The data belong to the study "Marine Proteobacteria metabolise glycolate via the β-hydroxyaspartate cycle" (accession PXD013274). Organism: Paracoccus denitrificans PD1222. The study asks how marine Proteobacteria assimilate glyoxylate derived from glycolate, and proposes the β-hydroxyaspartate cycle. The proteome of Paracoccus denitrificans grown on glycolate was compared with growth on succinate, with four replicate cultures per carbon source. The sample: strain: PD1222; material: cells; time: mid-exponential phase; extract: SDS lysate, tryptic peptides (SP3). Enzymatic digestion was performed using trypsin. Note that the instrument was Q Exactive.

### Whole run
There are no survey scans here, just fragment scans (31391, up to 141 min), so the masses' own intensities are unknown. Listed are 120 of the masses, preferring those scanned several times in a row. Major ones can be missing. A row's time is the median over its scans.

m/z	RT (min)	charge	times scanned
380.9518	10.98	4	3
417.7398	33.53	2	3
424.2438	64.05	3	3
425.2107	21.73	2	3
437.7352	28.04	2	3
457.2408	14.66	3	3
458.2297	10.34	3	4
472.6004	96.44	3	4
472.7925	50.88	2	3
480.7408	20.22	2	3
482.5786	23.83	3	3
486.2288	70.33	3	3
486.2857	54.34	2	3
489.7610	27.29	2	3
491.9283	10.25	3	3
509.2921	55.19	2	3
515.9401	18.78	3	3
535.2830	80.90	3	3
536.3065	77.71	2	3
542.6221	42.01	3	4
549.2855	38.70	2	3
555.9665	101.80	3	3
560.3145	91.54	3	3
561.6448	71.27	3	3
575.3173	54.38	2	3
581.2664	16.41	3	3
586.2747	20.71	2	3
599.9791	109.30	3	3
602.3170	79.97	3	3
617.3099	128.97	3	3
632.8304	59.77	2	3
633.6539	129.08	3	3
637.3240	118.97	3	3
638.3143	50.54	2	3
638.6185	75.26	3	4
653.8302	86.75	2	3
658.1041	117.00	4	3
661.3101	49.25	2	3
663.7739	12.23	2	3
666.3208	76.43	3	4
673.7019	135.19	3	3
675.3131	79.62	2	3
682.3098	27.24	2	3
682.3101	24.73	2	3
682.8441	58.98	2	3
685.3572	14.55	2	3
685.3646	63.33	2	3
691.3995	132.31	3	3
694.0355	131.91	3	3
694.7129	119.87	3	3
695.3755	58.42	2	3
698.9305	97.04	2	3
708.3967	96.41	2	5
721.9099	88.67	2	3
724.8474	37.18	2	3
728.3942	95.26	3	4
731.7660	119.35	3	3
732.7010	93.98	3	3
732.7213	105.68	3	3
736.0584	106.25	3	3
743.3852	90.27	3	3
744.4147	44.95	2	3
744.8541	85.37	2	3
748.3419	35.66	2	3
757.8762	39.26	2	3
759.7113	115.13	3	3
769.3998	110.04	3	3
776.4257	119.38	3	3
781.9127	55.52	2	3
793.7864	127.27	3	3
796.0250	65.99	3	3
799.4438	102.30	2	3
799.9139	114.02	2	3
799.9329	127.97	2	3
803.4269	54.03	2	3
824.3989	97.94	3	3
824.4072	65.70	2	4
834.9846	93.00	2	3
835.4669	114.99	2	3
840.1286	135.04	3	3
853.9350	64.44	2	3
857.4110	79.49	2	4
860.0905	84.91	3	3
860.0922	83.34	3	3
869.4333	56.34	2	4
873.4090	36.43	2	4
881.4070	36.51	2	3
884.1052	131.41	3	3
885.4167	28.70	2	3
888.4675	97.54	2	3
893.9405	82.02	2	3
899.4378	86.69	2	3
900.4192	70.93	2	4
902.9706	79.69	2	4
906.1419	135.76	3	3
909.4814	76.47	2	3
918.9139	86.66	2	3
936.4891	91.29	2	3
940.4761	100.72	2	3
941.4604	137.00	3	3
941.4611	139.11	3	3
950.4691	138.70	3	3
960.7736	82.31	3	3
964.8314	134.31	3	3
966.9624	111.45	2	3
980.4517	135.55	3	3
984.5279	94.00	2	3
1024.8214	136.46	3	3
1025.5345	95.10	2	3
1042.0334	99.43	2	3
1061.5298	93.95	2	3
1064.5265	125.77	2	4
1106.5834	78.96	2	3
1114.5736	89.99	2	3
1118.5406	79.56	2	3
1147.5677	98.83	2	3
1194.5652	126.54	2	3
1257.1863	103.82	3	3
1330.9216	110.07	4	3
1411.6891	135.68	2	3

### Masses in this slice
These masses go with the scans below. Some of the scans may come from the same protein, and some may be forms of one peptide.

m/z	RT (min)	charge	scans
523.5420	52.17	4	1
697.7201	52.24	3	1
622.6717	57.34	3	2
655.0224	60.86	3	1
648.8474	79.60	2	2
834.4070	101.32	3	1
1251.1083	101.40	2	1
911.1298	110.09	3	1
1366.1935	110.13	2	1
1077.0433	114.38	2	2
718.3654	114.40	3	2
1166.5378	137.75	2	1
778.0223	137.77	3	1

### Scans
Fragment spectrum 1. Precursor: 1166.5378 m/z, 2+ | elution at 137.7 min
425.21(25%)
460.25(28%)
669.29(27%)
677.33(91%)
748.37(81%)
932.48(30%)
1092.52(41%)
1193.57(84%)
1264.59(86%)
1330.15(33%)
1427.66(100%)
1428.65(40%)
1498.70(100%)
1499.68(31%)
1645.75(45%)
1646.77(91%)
First choice: GGVDADTAFAYATC[+57.0215]ALASWADAK
How sure: 90%
Not ruled out: none
Peaks accounted for: 677.33 y6+; 748.37 y7+; 932.48 y9+; 1092.52 y10+; 1193.57 y11+; 1264.59 y12+; 1427.66 y13+; 1498.70 y14+; 1645.75 y15+; 669.29 b8-H2O+

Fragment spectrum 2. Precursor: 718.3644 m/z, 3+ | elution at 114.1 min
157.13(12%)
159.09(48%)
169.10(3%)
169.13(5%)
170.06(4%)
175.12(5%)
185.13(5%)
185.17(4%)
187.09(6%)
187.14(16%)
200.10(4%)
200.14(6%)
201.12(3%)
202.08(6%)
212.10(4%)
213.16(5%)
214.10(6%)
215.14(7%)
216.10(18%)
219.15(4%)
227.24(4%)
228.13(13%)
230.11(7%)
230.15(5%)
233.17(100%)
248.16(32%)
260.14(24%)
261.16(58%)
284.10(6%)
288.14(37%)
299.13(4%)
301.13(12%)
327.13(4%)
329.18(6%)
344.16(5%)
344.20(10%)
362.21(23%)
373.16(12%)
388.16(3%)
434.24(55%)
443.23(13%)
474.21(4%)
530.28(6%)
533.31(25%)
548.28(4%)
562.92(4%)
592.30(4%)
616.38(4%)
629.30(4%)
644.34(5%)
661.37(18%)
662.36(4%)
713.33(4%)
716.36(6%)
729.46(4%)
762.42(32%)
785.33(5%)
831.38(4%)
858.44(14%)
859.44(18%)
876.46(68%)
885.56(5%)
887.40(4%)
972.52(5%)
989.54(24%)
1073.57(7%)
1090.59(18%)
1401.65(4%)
First choice: FLTWWNSQTLNTQVWTK
How sure: 99%
Not ruled out: none
Peaks accounted for: 248.16 y2+; 434.24 y3+; 533.31 y4+; 661.37 y5+; 762.42 y6+; 876.46 y7+; 989.54 y8+; 1090.59 y9+; 261.16 b2+; 362.21 b3+; 548.28 b4+; 230.15 y2-H2O+; 644.34 y5-NH3+; 858.44 y7-H2O+; 859.44 y7-NH3+; 972.52 y8-NH3+; 1073.57 y9-NH3+; 344.20 b3-H2O+; 530.28 b4-H2O+; 716.36 b5-H2O+; 831.38 b6-NH3+; 233.17 a2+; 187.14 internal LT-CO; 200.14 internal LN-CO; 202.08 internal NS; 212.10 internal QT-H2O; 215.14 internal LT; 216.10 internal SQ; 228.13 internal LN; 230.11 internal QT; 260.14 internal TW-CO; 288.14 internal TW; 301.13 internal WN; 329.18 internal TLN; 344.16 internal NTQ; 373.16 internal WW; 388.16 internal WNS; 443.23 internal NTQV; 474.21 internal TWW; 159.09 imm(W)

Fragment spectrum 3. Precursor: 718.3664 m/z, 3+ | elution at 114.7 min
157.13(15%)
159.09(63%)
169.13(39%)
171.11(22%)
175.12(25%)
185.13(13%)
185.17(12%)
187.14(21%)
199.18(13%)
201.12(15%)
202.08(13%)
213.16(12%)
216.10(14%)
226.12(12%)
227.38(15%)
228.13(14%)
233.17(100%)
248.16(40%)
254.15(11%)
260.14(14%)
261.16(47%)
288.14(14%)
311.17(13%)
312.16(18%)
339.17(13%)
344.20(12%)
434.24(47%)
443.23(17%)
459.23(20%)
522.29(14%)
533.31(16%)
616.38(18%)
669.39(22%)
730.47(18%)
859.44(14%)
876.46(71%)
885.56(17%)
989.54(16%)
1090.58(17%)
Same precursor as scan 2. The peaks in common include scan 2's b2+, y2+, y3+, y4+, y7+, y8+ and y9+.
First choice: FLTWWNSQTLNTQVWTK
How sure: 90%
Not ruled out: none
Peaks accounted for: 248.16 y2+; 434.24 y3+; 533.31 y4+; 876.46 y7+; 989.54 y8+; 1090.58 y9+; 261.16 b2+; 859.44 y7-NH3+; 344.20 b3-H2O+; 233.17 a2+; 202.08 internal NS; 216.10 internal SQ; 228.13 internal LN; 260.14 internal TW-CO; 288.14 internal TW; 443.23 internal NTQV; 159.09 imm(W)

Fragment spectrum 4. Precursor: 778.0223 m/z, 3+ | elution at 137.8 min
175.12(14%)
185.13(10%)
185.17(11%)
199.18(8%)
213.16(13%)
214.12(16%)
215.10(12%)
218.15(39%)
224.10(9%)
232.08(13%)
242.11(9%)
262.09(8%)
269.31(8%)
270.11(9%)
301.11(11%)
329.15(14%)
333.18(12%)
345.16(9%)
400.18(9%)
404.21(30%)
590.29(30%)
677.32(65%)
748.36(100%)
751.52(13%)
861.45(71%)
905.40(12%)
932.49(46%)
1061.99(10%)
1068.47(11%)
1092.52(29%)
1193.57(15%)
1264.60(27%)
The same neutral mass as scan 1, in a different charge state and at about the same time. Recurring here: that scan's y6+, y7+, y9+, y10+, y11+ and y12+.
First choice: GGVDADTAFAYATC[+57.0215]ALASWADAK
How sure: 99%
Not ruled out: none
Peaks accounted for: 218.15 y2+; 333.18 y3+; 404.21 y4+; 590.29 y5+; 677.32 y6+; 748.36 y7+; 861.45 y8+; 932.49 y9+; 1092.52 y10+; 1193.57 y11+; 1264.60 y12+; 214.12 b3+; 329.15 b4+; 400.18 b5+; 905.40 b10+; 1068.47 b11+; 185.13 internal AL; 215.10 internal VD; 232.08 internal C[+57.0215]A; 262.09 internal TC[+57.0215]; 345.16 internal C[+57.0215]AL

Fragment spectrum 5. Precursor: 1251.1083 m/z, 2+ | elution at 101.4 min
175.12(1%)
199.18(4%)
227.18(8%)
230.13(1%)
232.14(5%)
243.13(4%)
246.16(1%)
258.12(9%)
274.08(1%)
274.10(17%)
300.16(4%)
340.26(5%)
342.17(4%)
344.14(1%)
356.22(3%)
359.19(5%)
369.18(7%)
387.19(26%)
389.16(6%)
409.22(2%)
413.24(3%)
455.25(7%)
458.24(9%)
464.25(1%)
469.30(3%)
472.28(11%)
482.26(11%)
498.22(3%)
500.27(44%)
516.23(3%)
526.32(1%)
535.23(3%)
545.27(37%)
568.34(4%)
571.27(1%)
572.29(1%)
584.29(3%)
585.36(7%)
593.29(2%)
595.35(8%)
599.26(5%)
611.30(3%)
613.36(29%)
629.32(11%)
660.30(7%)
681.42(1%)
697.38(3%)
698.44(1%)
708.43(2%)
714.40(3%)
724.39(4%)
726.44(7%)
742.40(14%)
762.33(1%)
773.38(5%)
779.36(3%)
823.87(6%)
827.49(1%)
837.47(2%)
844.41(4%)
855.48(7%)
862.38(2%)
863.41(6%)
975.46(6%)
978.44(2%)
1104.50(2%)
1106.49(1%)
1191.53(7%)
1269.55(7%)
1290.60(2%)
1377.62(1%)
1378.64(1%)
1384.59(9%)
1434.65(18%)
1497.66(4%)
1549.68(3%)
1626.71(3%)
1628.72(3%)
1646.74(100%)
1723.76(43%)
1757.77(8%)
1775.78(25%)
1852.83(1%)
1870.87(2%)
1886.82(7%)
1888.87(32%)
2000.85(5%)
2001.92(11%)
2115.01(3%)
First choice: SGEILILEPDGSVSEMALDSPEGR
How sure: 99%
Not ruled out: none
Peaks accounted for: 175.12 y1+; 232.14 y2+; 458.24 y4+; 545.27 y5+; 660.30 y6+; 773.38 y7+; 975.46 y9+; 1104.50 y10+; 1191.53 y11+; 1290.60 y12+; 1434.65 y14+; 1549.68 y15+; 1646.74 y16+; 823.87 y16++; 1775.78 y17+; 1888.87 y18+; 274.10 b3+; 387.19 b4+; 500.27 b5+; 613.36 b6+; 726.44 b7+; 855.48 b8+; 1628.72 y16-H2O+; 1757.77 y17-H2O+; 1870.87 y18-H2O+; 369.18 b4-H2O+; 482.26 b5-H2O+; 595.35 b6-H2O+; 708.43 b7-H2O+; 837.47 b8-H2O+; 359.19 a4+; 472.28 a5+; 585.36 a6+; 698.44 a7+; 827.49 a8+; 199.18 internal IL-CO; 227.18 internal IL; 243.13 internal EI; 300.16 internal GEI; 340.26 internal ILI; 356.22 internal EIL; 413.24 internal GEIL; 469.30 internal EILI

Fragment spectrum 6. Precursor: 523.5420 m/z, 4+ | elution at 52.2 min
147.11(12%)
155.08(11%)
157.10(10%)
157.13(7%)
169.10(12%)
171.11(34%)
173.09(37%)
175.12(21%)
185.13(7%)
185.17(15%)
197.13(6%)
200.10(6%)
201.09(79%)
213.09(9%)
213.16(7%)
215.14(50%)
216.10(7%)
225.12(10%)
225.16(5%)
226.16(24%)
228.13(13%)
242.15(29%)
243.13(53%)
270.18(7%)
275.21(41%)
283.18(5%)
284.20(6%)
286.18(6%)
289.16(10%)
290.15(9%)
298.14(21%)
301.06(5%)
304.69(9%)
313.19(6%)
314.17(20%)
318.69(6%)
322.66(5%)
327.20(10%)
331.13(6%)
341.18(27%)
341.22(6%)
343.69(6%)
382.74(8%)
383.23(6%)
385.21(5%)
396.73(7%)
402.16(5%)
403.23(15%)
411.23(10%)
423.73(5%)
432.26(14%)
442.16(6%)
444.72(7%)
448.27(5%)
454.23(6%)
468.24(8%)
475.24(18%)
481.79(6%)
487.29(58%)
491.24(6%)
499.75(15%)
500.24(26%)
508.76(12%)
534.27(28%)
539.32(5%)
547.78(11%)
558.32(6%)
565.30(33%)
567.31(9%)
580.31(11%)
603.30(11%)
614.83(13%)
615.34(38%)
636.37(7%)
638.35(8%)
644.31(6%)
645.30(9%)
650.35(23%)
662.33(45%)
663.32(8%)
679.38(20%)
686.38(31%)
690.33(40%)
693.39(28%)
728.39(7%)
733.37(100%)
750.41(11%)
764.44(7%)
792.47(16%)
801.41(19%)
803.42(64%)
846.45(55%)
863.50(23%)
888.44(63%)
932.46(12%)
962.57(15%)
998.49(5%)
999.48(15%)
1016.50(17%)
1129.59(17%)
First choice: PKPAELGVAVLQSDAGAPDKK
How sure: 99%
Not ruled out: none
Peaks accounted for: 147.11 y1+; 275.21 y2+; 487.29 y4+; 558.32 y5+; 615.34 y6+; 686.38 y7+; 343.69 y7++; 801.41 y8+; 888.44 y9+; 444.72 y9++; 1016.50 y10+; 508.76 y10++; 1129.59 y11+; 565.30 y11++; 614.83 y12++; 650.35 y13++; 728.39 y15++; 226.16 b2+; 636.37 b6+; 318.69 b6++; 693.39 b7+; 396.73 b8++; 863.50 b9+; 432.26 b9++; 962.57 b10+; 481.79 b10++; 998.49 y10-H2O+; 999.48 y10-NH3+; 499.75 y10-H2O++; 500.24 y10-NH3++; 200.10 internal AGA; 228.13 internal GVA; 270.18 internal LGV; 284.20 internal AVL; 298.14 internal PAE; 314.17 internal AEL; 327.20 internal GVAV; 331.13 internal QSD; 341.18 internal PDK; 341.22 internal VLQ; 402.16 internal QSDA; 411.23 internal PAEL; 468.24 internal PAELG; 567.31 internal PAELGV

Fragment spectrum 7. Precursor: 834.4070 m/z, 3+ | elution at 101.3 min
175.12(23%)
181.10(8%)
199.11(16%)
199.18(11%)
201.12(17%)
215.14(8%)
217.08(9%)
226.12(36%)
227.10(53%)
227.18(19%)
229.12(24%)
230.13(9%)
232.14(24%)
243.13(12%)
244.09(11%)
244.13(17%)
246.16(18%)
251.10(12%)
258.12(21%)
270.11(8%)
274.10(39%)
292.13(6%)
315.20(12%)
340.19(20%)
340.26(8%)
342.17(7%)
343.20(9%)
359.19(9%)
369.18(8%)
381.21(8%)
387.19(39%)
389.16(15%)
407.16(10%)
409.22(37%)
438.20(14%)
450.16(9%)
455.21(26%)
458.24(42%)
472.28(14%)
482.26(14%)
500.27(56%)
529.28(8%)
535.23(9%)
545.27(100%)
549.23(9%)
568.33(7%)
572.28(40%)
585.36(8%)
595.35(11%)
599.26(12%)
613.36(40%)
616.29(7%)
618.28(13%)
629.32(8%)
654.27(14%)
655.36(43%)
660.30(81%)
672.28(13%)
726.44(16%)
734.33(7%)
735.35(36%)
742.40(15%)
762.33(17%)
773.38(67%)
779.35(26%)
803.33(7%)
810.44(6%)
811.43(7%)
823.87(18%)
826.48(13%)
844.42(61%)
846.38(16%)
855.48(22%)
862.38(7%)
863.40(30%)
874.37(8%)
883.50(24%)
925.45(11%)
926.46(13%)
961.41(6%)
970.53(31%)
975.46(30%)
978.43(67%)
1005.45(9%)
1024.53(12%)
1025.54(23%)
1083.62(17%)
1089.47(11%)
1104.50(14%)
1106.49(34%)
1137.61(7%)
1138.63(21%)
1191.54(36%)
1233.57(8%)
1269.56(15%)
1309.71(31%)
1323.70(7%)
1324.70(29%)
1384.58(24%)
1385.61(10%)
Same neutral mass as scan 5, at another charge and at about the same time. Recurring here: scan 5's y4+, y5+, y6+, y7+, y9+, y10+, y11+ and y16++.
First choice: SGEILILEPDGSVSEMALDSPEGR
How sure: 99%
Not ruled out: none
Peaks accounted for: 175.12 y1+; 232.14 y2+; 181.10 y3++; 458.24 y4+; 545.27 y5+; 660.30 y6+; 773.38 y7+; 844.42 y8+; 975.46 y9+; 1104.50 y10+; 1191.54 y11+; 823.87 y16++; 274.10 b3+; 387.19 b4+; 500.27 b5+; 613.36 b6+; 726.44 b7+; 855.48 b8+; 369.18 b4-H2O+; 482.26 b5-H2O+; 595.35 b6-H2O+; 472.28 a5+; 585.36 a6+; 270.11 internal PDG; 340.19 internal LEP; 340.26 internal ILI
Looks chimeric with: ATAVWLVDNTTLSFK [z=2] - 244.13 b3+; 343.20 b4+; 381.21 y3+; 529.28 b5+; 810.44 y7+; 1024.53 y9+; 1137.61 y10+; 1323.70 y11+

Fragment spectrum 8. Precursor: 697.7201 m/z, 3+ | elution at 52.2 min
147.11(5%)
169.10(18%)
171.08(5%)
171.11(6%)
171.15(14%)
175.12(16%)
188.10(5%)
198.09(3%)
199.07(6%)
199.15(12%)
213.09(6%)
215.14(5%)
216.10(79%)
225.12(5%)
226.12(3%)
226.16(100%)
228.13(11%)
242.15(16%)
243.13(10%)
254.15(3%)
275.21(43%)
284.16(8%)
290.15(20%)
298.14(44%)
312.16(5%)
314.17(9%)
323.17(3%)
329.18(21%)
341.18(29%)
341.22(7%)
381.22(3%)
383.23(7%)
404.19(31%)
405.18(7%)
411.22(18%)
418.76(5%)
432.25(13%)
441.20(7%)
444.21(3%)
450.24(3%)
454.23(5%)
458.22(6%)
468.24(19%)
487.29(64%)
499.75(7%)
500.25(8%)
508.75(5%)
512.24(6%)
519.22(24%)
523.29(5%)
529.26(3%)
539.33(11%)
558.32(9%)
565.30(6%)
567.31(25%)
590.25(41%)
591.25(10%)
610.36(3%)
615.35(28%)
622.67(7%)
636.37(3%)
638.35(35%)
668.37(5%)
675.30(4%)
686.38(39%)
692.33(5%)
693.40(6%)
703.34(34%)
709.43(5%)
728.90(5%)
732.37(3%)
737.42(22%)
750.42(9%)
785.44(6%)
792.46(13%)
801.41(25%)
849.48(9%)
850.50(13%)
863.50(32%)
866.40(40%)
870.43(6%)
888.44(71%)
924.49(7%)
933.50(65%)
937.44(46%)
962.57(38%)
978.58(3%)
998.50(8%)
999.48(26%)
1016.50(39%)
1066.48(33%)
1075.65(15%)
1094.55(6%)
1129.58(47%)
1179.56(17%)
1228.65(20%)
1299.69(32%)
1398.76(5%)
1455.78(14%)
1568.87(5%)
Same neutral mass as scan 6, in a different charge state and at about the same time. Recurring here: that scan's y6+, y7+, y8+, y9+, y10+, y10++, y11+ and y11++.
First choice: PKPAELGVAVLQSDAGAPDKK
How sure: 99%
Not ruled out: none
Peaks accounted for: 147.11 y1+; 275.21 y2+; 487.29 y4+; 558.32 y5+; 615.35 y6+; 686.38 y7+; 801.41 y8+; 888.44 y9+; 1016.50 y10+; 508.75 y10++; 1129.58 y11+; 565.30 y11++; 1228.65 y12+; 1299.69 y13+; 1398.76 y14+; 1455.78 y15+; 1568.87 y16+; 933.50 y19++; 622.67 y19+++; 226.16 b2+; 523.29 b5+; 636.37 b6+; 693.40 b7+; 792.46 b8+; 863.50 b9+; 432.25 b9++; 962.57 b10+; 1075.65 b11+; 668.37 y7-H2O+; 870.43 y9-H2O+; 999.48 y10-NH3+; 499.75 y10-H2O++; 500.25 y10-NH3++; 924.49 y19-H2O++; 169.10 internal PA; 171.11 internal LG; 188.10 internal QS-CO; 198.09 internal QS-H2O; 213.09 internal PD; 215.14 internal EL-CO; 216.10 internal QS; 225.12 internal EL-H2O; 226.12 internal GAP; 228.13 internal GVA; 242.15 internal LQ; 243.13 internal EL; 298.14 internal PAE; 314.17 internal AEL; 329.18 internal LQS; 341.18 internal PDK; 341.22 internal VLQ; 411.22 internal PAEL; 444.21 internal LQSD; 468.24 internal PAELG; 567.31 internal PAELGV

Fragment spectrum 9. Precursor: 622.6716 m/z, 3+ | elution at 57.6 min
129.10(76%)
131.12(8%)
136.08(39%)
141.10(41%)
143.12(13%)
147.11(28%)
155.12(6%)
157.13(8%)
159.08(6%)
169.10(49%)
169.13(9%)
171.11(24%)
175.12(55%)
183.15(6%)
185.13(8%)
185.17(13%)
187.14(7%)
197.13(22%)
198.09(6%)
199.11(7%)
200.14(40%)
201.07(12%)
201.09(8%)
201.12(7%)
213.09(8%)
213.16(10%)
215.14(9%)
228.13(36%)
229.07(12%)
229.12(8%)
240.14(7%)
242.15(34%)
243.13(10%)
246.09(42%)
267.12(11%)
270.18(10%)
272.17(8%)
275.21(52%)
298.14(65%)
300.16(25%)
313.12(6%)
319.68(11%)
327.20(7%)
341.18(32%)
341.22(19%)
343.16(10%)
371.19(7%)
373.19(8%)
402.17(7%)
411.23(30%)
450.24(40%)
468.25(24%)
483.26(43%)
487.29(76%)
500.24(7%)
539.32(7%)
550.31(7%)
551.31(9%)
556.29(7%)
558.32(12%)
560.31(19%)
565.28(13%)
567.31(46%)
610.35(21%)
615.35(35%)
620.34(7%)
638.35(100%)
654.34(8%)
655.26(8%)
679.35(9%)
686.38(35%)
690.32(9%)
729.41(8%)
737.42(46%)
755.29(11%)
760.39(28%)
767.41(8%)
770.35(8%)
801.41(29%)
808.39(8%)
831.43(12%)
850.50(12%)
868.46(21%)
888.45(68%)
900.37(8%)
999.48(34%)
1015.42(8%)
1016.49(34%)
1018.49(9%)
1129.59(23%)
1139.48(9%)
Relative to scan 8, the neutral mass is about 225.15 Da lighter. Recurring here: scan 8's y2+, y4+, y5+, y6+, y7+, y8+, y9+ and y11+. Shifted by that mass: that scan's b5+ to 298.14 (b3+ here), b6+ to 411.23 (b4+ here), b7+ to 468.25 (b5+ here), b8+ to 567.31 (b6+ here), b9+ to 638.35 (b7+ here).
First choice: PAELGVAVLQSDAGAPDKK
How sure: 99%
Not ruled out: none
Peaks accounted for: 147.11 y1+; 275.21 y2+; 487.29 y4+; 558.32 y5+; 615.35 y6+; 686.38 y7+; 801.41 y8+; 888.45 y9+; 1129.59 y11+; 169.10 b2+; 298.14 b3+; 411.23 b4+; 468.25 b5+; 567.31 b6+; 638.35 b7+; 737.42 b8+; 850.50 b9+; 129.10 y1-H2O+; 999.48 y10-NH3+; 500.24 y10-NH3++; 556.29 y11-H2O++; 620.34 b7-H2O+; 141.10 a2+; 539.32 a6+; 610.35 a7+; 143.12 internal LG-CO; 171.11 internal LG; 185.17 internal VL-CO; 201.09 internal AE; 213.09 internal PD; 213.16 internal VL; 215.14 internal EL-CO; 228.13 internal GVA; 242.15 internal LQ; 243.13 internal EL; 270.18 internal LGV; 300.16 internal ELG; 327.20 internal GVAV; 341.18 internal PDK; 341.22 internal VLQ

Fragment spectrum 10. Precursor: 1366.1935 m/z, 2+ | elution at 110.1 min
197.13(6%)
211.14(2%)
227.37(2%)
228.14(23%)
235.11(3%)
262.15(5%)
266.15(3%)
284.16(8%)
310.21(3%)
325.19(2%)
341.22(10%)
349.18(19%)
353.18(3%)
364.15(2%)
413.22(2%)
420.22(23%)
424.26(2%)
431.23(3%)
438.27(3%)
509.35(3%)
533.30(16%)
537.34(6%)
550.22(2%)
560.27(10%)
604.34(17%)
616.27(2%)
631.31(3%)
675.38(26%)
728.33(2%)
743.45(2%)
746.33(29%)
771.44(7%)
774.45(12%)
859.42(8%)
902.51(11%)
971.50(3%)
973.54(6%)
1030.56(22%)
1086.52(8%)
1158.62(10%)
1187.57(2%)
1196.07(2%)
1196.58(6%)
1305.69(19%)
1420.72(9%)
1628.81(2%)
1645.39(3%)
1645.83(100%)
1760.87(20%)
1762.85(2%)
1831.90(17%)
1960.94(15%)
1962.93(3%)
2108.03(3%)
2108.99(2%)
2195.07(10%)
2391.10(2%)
First choice: LNLPVSFEADPQDFQGAQVAALASSR
How sure: 99%
Not ruled out: none
Peaks accounted for: 262.15 y2+; 349.18 y3+; 420.22 y4+; 533.30 y5+; 604.34 y6+; 675.38 y7+; 774.45 y8+; 902.51 y9+; 973.54 y10+; 1030.56 y11+; 1158.62 y12+; 1305.69 y13+; 1420.72 y14+; 1645.83 y16+; 1760.87 y17+; 1831.90 y18+; 1960.94 y19+; 2108.03 y20+; 2195.07 y21+; 1196.07 y23++; 228.14 b2+; 341.22 b3+; 438.27 b4+; 537.34 b5+; 771.44 b7+; 1628.81 y16-NH3+; 1187.57 y23-NH3++; 509.35 a5+; 743.45 a7+; 197.13 internal PV; 211.14 internal LP; 235.11 internal SF; 266.15 internal PVS-H2O; 284.16 internal PVS; 310.21 internal LPV; 325.19 internal NLP; 364.15 internal SFE; 424.26 internal NLPV; 431.23 internal PVSF; 560.27 internal PVSFE; 616.27 internal PQDFQ; 631.31 internal PVSFEA; 1196.58 y23++ isotope

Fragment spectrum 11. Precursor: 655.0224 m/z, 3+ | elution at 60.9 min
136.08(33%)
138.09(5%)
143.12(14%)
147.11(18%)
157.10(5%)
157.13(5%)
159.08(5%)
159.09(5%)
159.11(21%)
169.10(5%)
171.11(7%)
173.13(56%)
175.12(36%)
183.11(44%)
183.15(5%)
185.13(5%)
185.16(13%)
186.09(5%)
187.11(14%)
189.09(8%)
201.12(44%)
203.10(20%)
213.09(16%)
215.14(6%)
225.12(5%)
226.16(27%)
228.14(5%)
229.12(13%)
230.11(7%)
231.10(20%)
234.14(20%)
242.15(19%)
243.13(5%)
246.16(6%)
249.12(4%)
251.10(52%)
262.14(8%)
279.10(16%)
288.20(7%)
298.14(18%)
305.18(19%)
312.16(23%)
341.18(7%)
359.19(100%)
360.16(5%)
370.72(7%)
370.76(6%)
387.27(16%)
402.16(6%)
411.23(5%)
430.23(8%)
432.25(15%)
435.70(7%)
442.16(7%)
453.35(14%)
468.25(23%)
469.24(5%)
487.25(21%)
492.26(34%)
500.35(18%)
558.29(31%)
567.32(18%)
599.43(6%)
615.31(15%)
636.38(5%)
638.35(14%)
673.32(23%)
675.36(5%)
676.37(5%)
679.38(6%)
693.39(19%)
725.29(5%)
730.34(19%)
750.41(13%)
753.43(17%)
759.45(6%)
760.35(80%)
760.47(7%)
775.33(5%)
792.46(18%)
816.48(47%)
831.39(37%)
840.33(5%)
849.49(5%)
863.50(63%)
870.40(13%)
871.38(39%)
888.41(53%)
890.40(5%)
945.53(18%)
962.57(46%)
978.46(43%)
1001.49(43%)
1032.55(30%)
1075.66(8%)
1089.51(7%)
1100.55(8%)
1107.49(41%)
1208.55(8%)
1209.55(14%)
Compared with scan 8, this peptide measures about 128.09 Da lighter. Shared peaks include that scan's b6+, b7+, b8+, b9+, b9++, b10+, b11+ and y1+. Shifted by that mass: scan 8's y4+ to 359.19 (y3+ here), y5+ to 430.23 (y4+ here), y6+ to 487.25 (y5+ here), y7+ to 558.29 (y6+ here), y8+ to 673.32 (y7+ here).
First choice: PKPAELGVAVLQSDAGAPDK
How sure: 99%
Not ruled out: none
Peaks accounted for: 147.11 y1+; 262.14 y2+; 359.19 y3+; 430.23 y4+; 487.25 y5+; 558.29 y6+; 673.32 y7+; 760.35 y8+; 888.41 y9+; 1001.49 y10+; 1100.55 y11+; 226.16 b2+; 636.38 b6+; 693.39 b7+; 792.46 b8+; 863.50 b9+; 432.25 b9++; 962.57 b10+; 1075.66 b11+; 341.18 y3-H2O+; 469.24 y5-H2O+; 870.40 y9-H2O+; 871.38 y9-NH3+; 435.70 y9-H2O++; 676.37 b7-NH3+; 945.53 b10-NH3+; 228.14 internal GVA; 298.14 internal PAE; 402.16 internal QSDA; 411.23 internal PAEL; 468.25 internal PAELG; 567.32 internal PAELGV

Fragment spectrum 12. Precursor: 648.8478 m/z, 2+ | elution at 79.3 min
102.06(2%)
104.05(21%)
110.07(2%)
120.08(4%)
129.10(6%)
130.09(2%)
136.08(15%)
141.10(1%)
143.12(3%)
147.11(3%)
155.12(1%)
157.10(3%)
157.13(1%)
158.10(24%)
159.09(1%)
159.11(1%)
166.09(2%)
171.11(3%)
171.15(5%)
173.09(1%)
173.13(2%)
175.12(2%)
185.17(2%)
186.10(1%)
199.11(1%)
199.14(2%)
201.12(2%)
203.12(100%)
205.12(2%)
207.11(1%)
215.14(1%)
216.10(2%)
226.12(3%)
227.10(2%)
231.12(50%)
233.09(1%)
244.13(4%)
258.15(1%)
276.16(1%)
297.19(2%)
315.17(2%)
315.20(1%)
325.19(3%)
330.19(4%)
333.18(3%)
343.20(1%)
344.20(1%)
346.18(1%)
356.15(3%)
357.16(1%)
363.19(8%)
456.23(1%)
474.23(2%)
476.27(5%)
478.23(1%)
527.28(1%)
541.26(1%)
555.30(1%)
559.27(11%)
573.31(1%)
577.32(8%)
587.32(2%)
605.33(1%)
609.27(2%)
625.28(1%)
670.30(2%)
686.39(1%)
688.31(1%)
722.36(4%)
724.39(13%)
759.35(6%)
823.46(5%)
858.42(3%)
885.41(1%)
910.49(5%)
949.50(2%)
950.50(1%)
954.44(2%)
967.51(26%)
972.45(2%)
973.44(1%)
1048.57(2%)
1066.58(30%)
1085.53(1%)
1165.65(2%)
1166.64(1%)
First choice: MVVGSVFTLSEK
How sure: 99%
Not ruled out: none
Peaks accounted for: 147.11 y1+; 276.16 y2+; 363.19 y3+; 476.27 y4+; 577.32 y5+; 724.39 y6+; 823.46 y7+; 910.49 y8+; 967.51 y9+; 1066.58 y10+; 1165.65 y11+; 231.12 b2+; 330.19 b3+; 474.23 b5+; 573.31 b6+; 129.10 y1-H2O+; 130.09 y1-NH3+; 258.15 y2-H2O+; 949.50 y9-H2O+; 1048.57 y10-H2O+; 456.23 b5-H2O+; 555.30 b6-H2O+; 203.12 a2+; 157.10 internal VG; 171.15 internal VV-CO; 173.13 internal LS-CO; 199.14 internal VV; 201.12 internal LS; 215.14 internal TL; 226.12 internal VGS-H2O; 244.13 internal VGS; 343.20 internal VVGS; 102.06 imm(E); 104.05 imm(M); 120.08 imm(F)
Looks chimeric with: KAYDMIYSIVAEPEEGK [z=3] - 333.18 y3+; 478.23 b4+; 559.27 y5+; 609.27 b5+; 688.31 y6+; 722.36 b6+; 759.35 y7+; 858.42 y8+; 972.45 b8+; 1085.53 b9+

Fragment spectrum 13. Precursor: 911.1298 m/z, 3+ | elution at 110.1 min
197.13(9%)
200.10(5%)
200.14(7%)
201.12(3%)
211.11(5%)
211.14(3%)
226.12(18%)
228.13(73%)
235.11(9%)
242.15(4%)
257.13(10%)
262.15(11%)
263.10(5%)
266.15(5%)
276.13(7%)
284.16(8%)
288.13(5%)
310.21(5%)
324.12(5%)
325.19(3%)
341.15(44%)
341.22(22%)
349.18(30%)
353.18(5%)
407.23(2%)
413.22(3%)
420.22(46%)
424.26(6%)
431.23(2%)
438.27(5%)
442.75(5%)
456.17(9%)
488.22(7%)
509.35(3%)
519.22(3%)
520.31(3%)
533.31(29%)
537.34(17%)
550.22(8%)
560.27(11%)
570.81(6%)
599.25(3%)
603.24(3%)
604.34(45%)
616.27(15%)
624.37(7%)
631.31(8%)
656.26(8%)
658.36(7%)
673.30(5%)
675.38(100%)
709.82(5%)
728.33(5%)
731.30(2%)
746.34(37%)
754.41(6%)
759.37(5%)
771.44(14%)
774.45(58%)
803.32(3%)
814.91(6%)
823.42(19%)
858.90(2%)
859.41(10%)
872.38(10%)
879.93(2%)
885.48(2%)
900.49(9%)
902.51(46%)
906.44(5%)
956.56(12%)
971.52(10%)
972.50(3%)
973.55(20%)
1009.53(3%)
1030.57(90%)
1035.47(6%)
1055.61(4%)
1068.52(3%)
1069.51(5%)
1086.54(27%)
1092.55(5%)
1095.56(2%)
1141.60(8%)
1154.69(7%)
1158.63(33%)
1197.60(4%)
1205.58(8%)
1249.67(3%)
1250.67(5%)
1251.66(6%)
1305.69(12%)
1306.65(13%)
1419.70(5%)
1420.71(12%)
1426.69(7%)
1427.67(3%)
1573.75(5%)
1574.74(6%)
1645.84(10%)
Same neutral mass as scan 10, at another charge and at about the same time. The peaks in common include scan 10's y7+, y8+, y9+, y10+, y11+, y12+, y13+ and y16+.
First choice: LNLPVSFEADPQDFQGAQVAALASSR
How sure: 99%
Not ruled out: none
Peaks accounted for: 262.15 y2+; 349.18 y3+; 420.22 y4+; 533.31 y5+; 604.34 y6+; 675.38 y7+; 774.45 y8+; 902.51 y9+; 973.55 y10+; 1030.57 y11+; 1158.63 y12+; 1305.69 y13+; 1645.84 y16+; 823.42 y16++; 228.13 b2+; 341.22 b3+; 438.27 b4+; 537.34 b5+; 624.37 b6+; 771.44 b7+; 900.49 b8+; 971.52 b9+; 1086.54 b10+; 1426.69 b13+; 1573.75 b14+; 658.36 y7-NH3+; 885.48 y9-NH3+; 442.75 y9-H2O++; 1141.60 y12-NH3+; 570.81 y12-H2O++; 814.91 y16-NH3++; 211.11 b2-NH3+; 520.31 b5-NH3+; 754.41 b7-NH3+; 200.14 a2+; 509.35 a5+; 197.13 internal PV; 200.10 internal AQ; 211.14 internal LP; 226.12 internal PQ; 235.11 internal SF; 242.15 internal VAA; 257.13 internal QGA; 263.10 internal DF; 266.15 internal PVS-H2O; 276.13 internal FQ; 284.16 internal PVS; 310.21 internal LPV; 325.19 internal NLP; 341.15 internal DPQ; 424.26 internal NLPV; 431.23 internal PVSF; 456.17 internal DPQD; 488.22 internal PQDF; 519.22 internal QDFQ; 560.27 internal PVSFE; 616.27 internal PQDFQ; 631.31 internal PVSFEA; 673.30 internal PQDFQG; 1574.74 b14+ isotope

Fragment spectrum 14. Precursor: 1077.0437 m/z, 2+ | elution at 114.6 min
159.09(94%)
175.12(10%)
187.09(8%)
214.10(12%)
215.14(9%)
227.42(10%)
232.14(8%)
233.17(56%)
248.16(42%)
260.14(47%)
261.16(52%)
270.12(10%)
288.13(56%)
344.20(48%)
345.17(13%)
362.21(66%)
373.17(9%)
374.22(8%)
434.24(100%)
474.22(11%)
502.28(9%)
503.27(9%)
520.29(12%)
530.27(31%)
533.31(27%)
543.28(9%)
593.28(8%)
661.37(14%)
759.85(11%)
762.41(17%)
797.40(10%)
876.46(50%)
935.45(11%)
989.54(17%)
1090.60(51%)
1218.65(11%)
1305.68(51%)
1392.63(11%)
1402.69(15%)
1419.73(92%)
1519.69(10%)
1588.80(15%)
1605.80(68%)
The same neutral mass as scan 2, in a different charge state. Recurring here: scan 2's y2+, y3+, y4+, y5+, y6+, y7+, y8+ and y9+.
First choice: FLTWWNSQTLNTQVWTK
How sure: 99%
Not ruled out: none
Peaks accounted for: 248.16 y2+; 434.24 y3+; 533.31 y4+; 661.37 y5+; 762.41 y6+; 876.46 y7+; 989.54 y8+; 1090.60 y9+; 1218.65 y10+; 1305.68 y11+; 1419.73 y12+; 1605.80 y13+; 261.16 b2+; 362.21 b3+; 935.45 b7+; 1402.69 y12-NH3+; 1588.80 y13-NH3+; 344.20 b3-H2O+; 530.27 b4-H2O+; 233.17 a2+; 215.14 internal LT; 260.14 internal TW-CO; 270.12 internal TW-H2O; 288.13 internal TW; 345.17 internal WW-CO; 373.17 internal WW; 474.22 internal TWW; 159.09 imm(W)

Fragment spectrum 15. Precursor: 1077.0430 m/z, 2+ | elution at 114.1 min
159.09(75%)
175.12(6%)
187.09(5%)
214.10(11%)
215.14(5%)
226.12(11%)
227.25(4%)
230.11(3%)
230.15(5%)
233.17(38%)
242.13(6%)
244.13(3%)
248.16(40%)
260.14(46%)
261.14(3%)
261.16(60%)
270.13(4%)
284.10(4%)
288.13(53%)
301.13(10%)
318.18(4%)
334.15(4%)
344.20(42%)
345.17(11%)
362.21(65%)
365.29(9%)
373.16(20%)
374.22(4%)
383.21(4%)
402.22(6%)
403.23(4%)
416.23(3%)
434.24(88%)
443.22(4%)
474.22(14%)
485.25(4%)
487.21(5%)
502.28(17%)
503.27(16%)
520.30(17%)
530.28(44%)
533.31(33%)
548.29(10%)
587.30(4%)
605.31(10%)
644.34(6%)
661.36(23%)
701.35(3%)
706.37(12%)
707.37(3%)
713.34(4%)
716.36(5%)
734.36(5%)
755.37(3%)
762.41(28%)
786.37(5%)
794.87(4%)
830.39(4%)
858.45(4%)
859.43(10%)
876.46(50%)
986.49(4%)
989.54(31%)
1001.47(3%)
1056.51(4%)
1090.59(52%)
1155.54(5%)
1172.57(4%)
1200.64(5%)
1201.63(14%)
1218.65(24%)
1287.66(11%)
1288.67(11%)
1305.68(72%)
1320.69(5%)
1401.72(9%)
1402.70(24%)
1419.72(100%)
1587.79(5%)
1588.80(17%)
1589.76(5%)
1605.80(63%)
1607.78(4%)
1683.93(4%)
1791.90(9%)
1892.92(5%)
Same neutral mass as scan 2, in a different charge state and at about the same time. Shared peaks include that scan's y2+, y3+, y4+, y5+, y6+, y7+, y8+ and y9+.
First choice: FLTWWNSQTLNTQVWTK
How sure: 99%
Not ruled out: none
Peaks accounted for: 248.16 y2+; 434.24 y3+; 533.31 y4+; 661.36 y5+; 762.41 y6+; 876.46 y7+; 989.54 y8+; 1090.59 y9+; 1218.65 y10+; 1305.68 y11+; 1419.72 y12+; 1605.80 y13+; 1791.90 y14+; 1892.92 y15+; 261.16 b2+; 362.21 b3+; 548.29 b4+; 734.36 b5+; 230.15 y2-H2O+; 416.23 y3-H2O+; 644.34 y5-NH3+; 858.45 y7-H2O+; 859.43 y7-NH3+; 1200.64 y10-H2O+; 1201.63 y10-NH3+; 1287.66 y11-H2O+; 1401.72 y12-H2O+; 1402.70 y12-NH3+; 1587.79 y13-H2O+; 344.20 b3-H2O+; 530.28 b4-H2O+; 716.36 b5-H2O+; 830.39 b6-H2O+; 233.17 a2+; 706.37 a5+; 215.14 internal LT; 230.11 internal QT; 260.14 internal TW-CO; 270.13 internal TW-H2O; 288.13 internal TW; 301.13 internal WN; 345.17 internal WW-CO; 373.16 internal WW; 443.22 internal NTQV; 474.22 internal TWW; 487.21 internal WWN; 587.30 internal LTWW; 159.09 imm(W); 1288.67 y11-H2O+ isotope

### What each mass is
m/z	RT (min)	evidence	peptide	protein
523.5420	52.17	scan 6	PKPAELGVAVLQSDAGAPDKK	Uncharacterized 26.9 kDa protein in nqo8 5'region (P29910)
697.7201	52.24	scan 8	PKPAELGVAVLQSDAGAPDKK	Uncharacterized 26.9 kDa protein in nqo8 5'region (P29910)
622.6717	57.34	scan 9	PAELGVAVLQSDAGAPDKK	Uncharacterized 26.9 kDa protein in nqo8 5'region (P29910)
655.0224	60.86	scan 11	PKPAELGVAVLQSDAGAPDK	Uncharacterized 26.9 kDa protein in nqo8 5'region (P29910)
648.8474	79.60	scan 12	MVVGSVFTLSEK	Uncharacterized 26.9 kDa protein in nqo8 5'region (P29910)
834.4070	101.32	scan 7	SGEILILEPDGSVSEMALDSPEGR	Uncharacterized 26.9 kDa protein in nqo8 5'region (P29910)
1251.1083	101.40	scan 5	SGEILILEPDGSVSEMALDSPEGR	Uncharacterized 26.9 kDa protein in nqo8 5'region (P29910)
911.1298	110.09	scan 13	LNLPVSFEADPQDFQGAQVAALASSR	Uncharacterized 26.9 kDa protein in nqo8 5'region (P29910)
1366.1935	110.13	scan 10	LNLPVSFEADPQDFQGAQVAALASSR	Uncharacterized 26.9 kDa protein in nqo8 5'region (P29910)
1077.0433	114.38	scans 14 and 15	FLTWWNSQTLNTQVWTK	NADH:ubiquinone oxidoreductase 17.2 kD subunit (A1B1H8)
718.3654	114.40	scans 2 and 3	FLTWWNSQTLNTQVWTK	NADH:ubiquinone oxidoreductase 17.2 kD subunit (A1B1H8)
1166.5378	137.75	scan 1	GGVDADTAFAYATC[+57.0215]ALASWADAK	Uncharacterized 26.9 kDa protein in nqo8 5'region (P29910)
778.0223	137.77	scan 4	GGVDADTAFAYATC[+57.0215]ALASWADAK	Uncharacterized 26.9 kDa protein in nqo8 5'region (P29910)

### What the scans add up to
- Scans 1, 4, 5, 6, 7, 8, 9, 10, 11, 12 and 13: 7 peptides of Uncharacterized 26.9 kDa protein in nqo8 5'region (P29910). These scans cover residues 30-50, 61-84, 138-163, 178-200 and 219-230 of its 255 residues.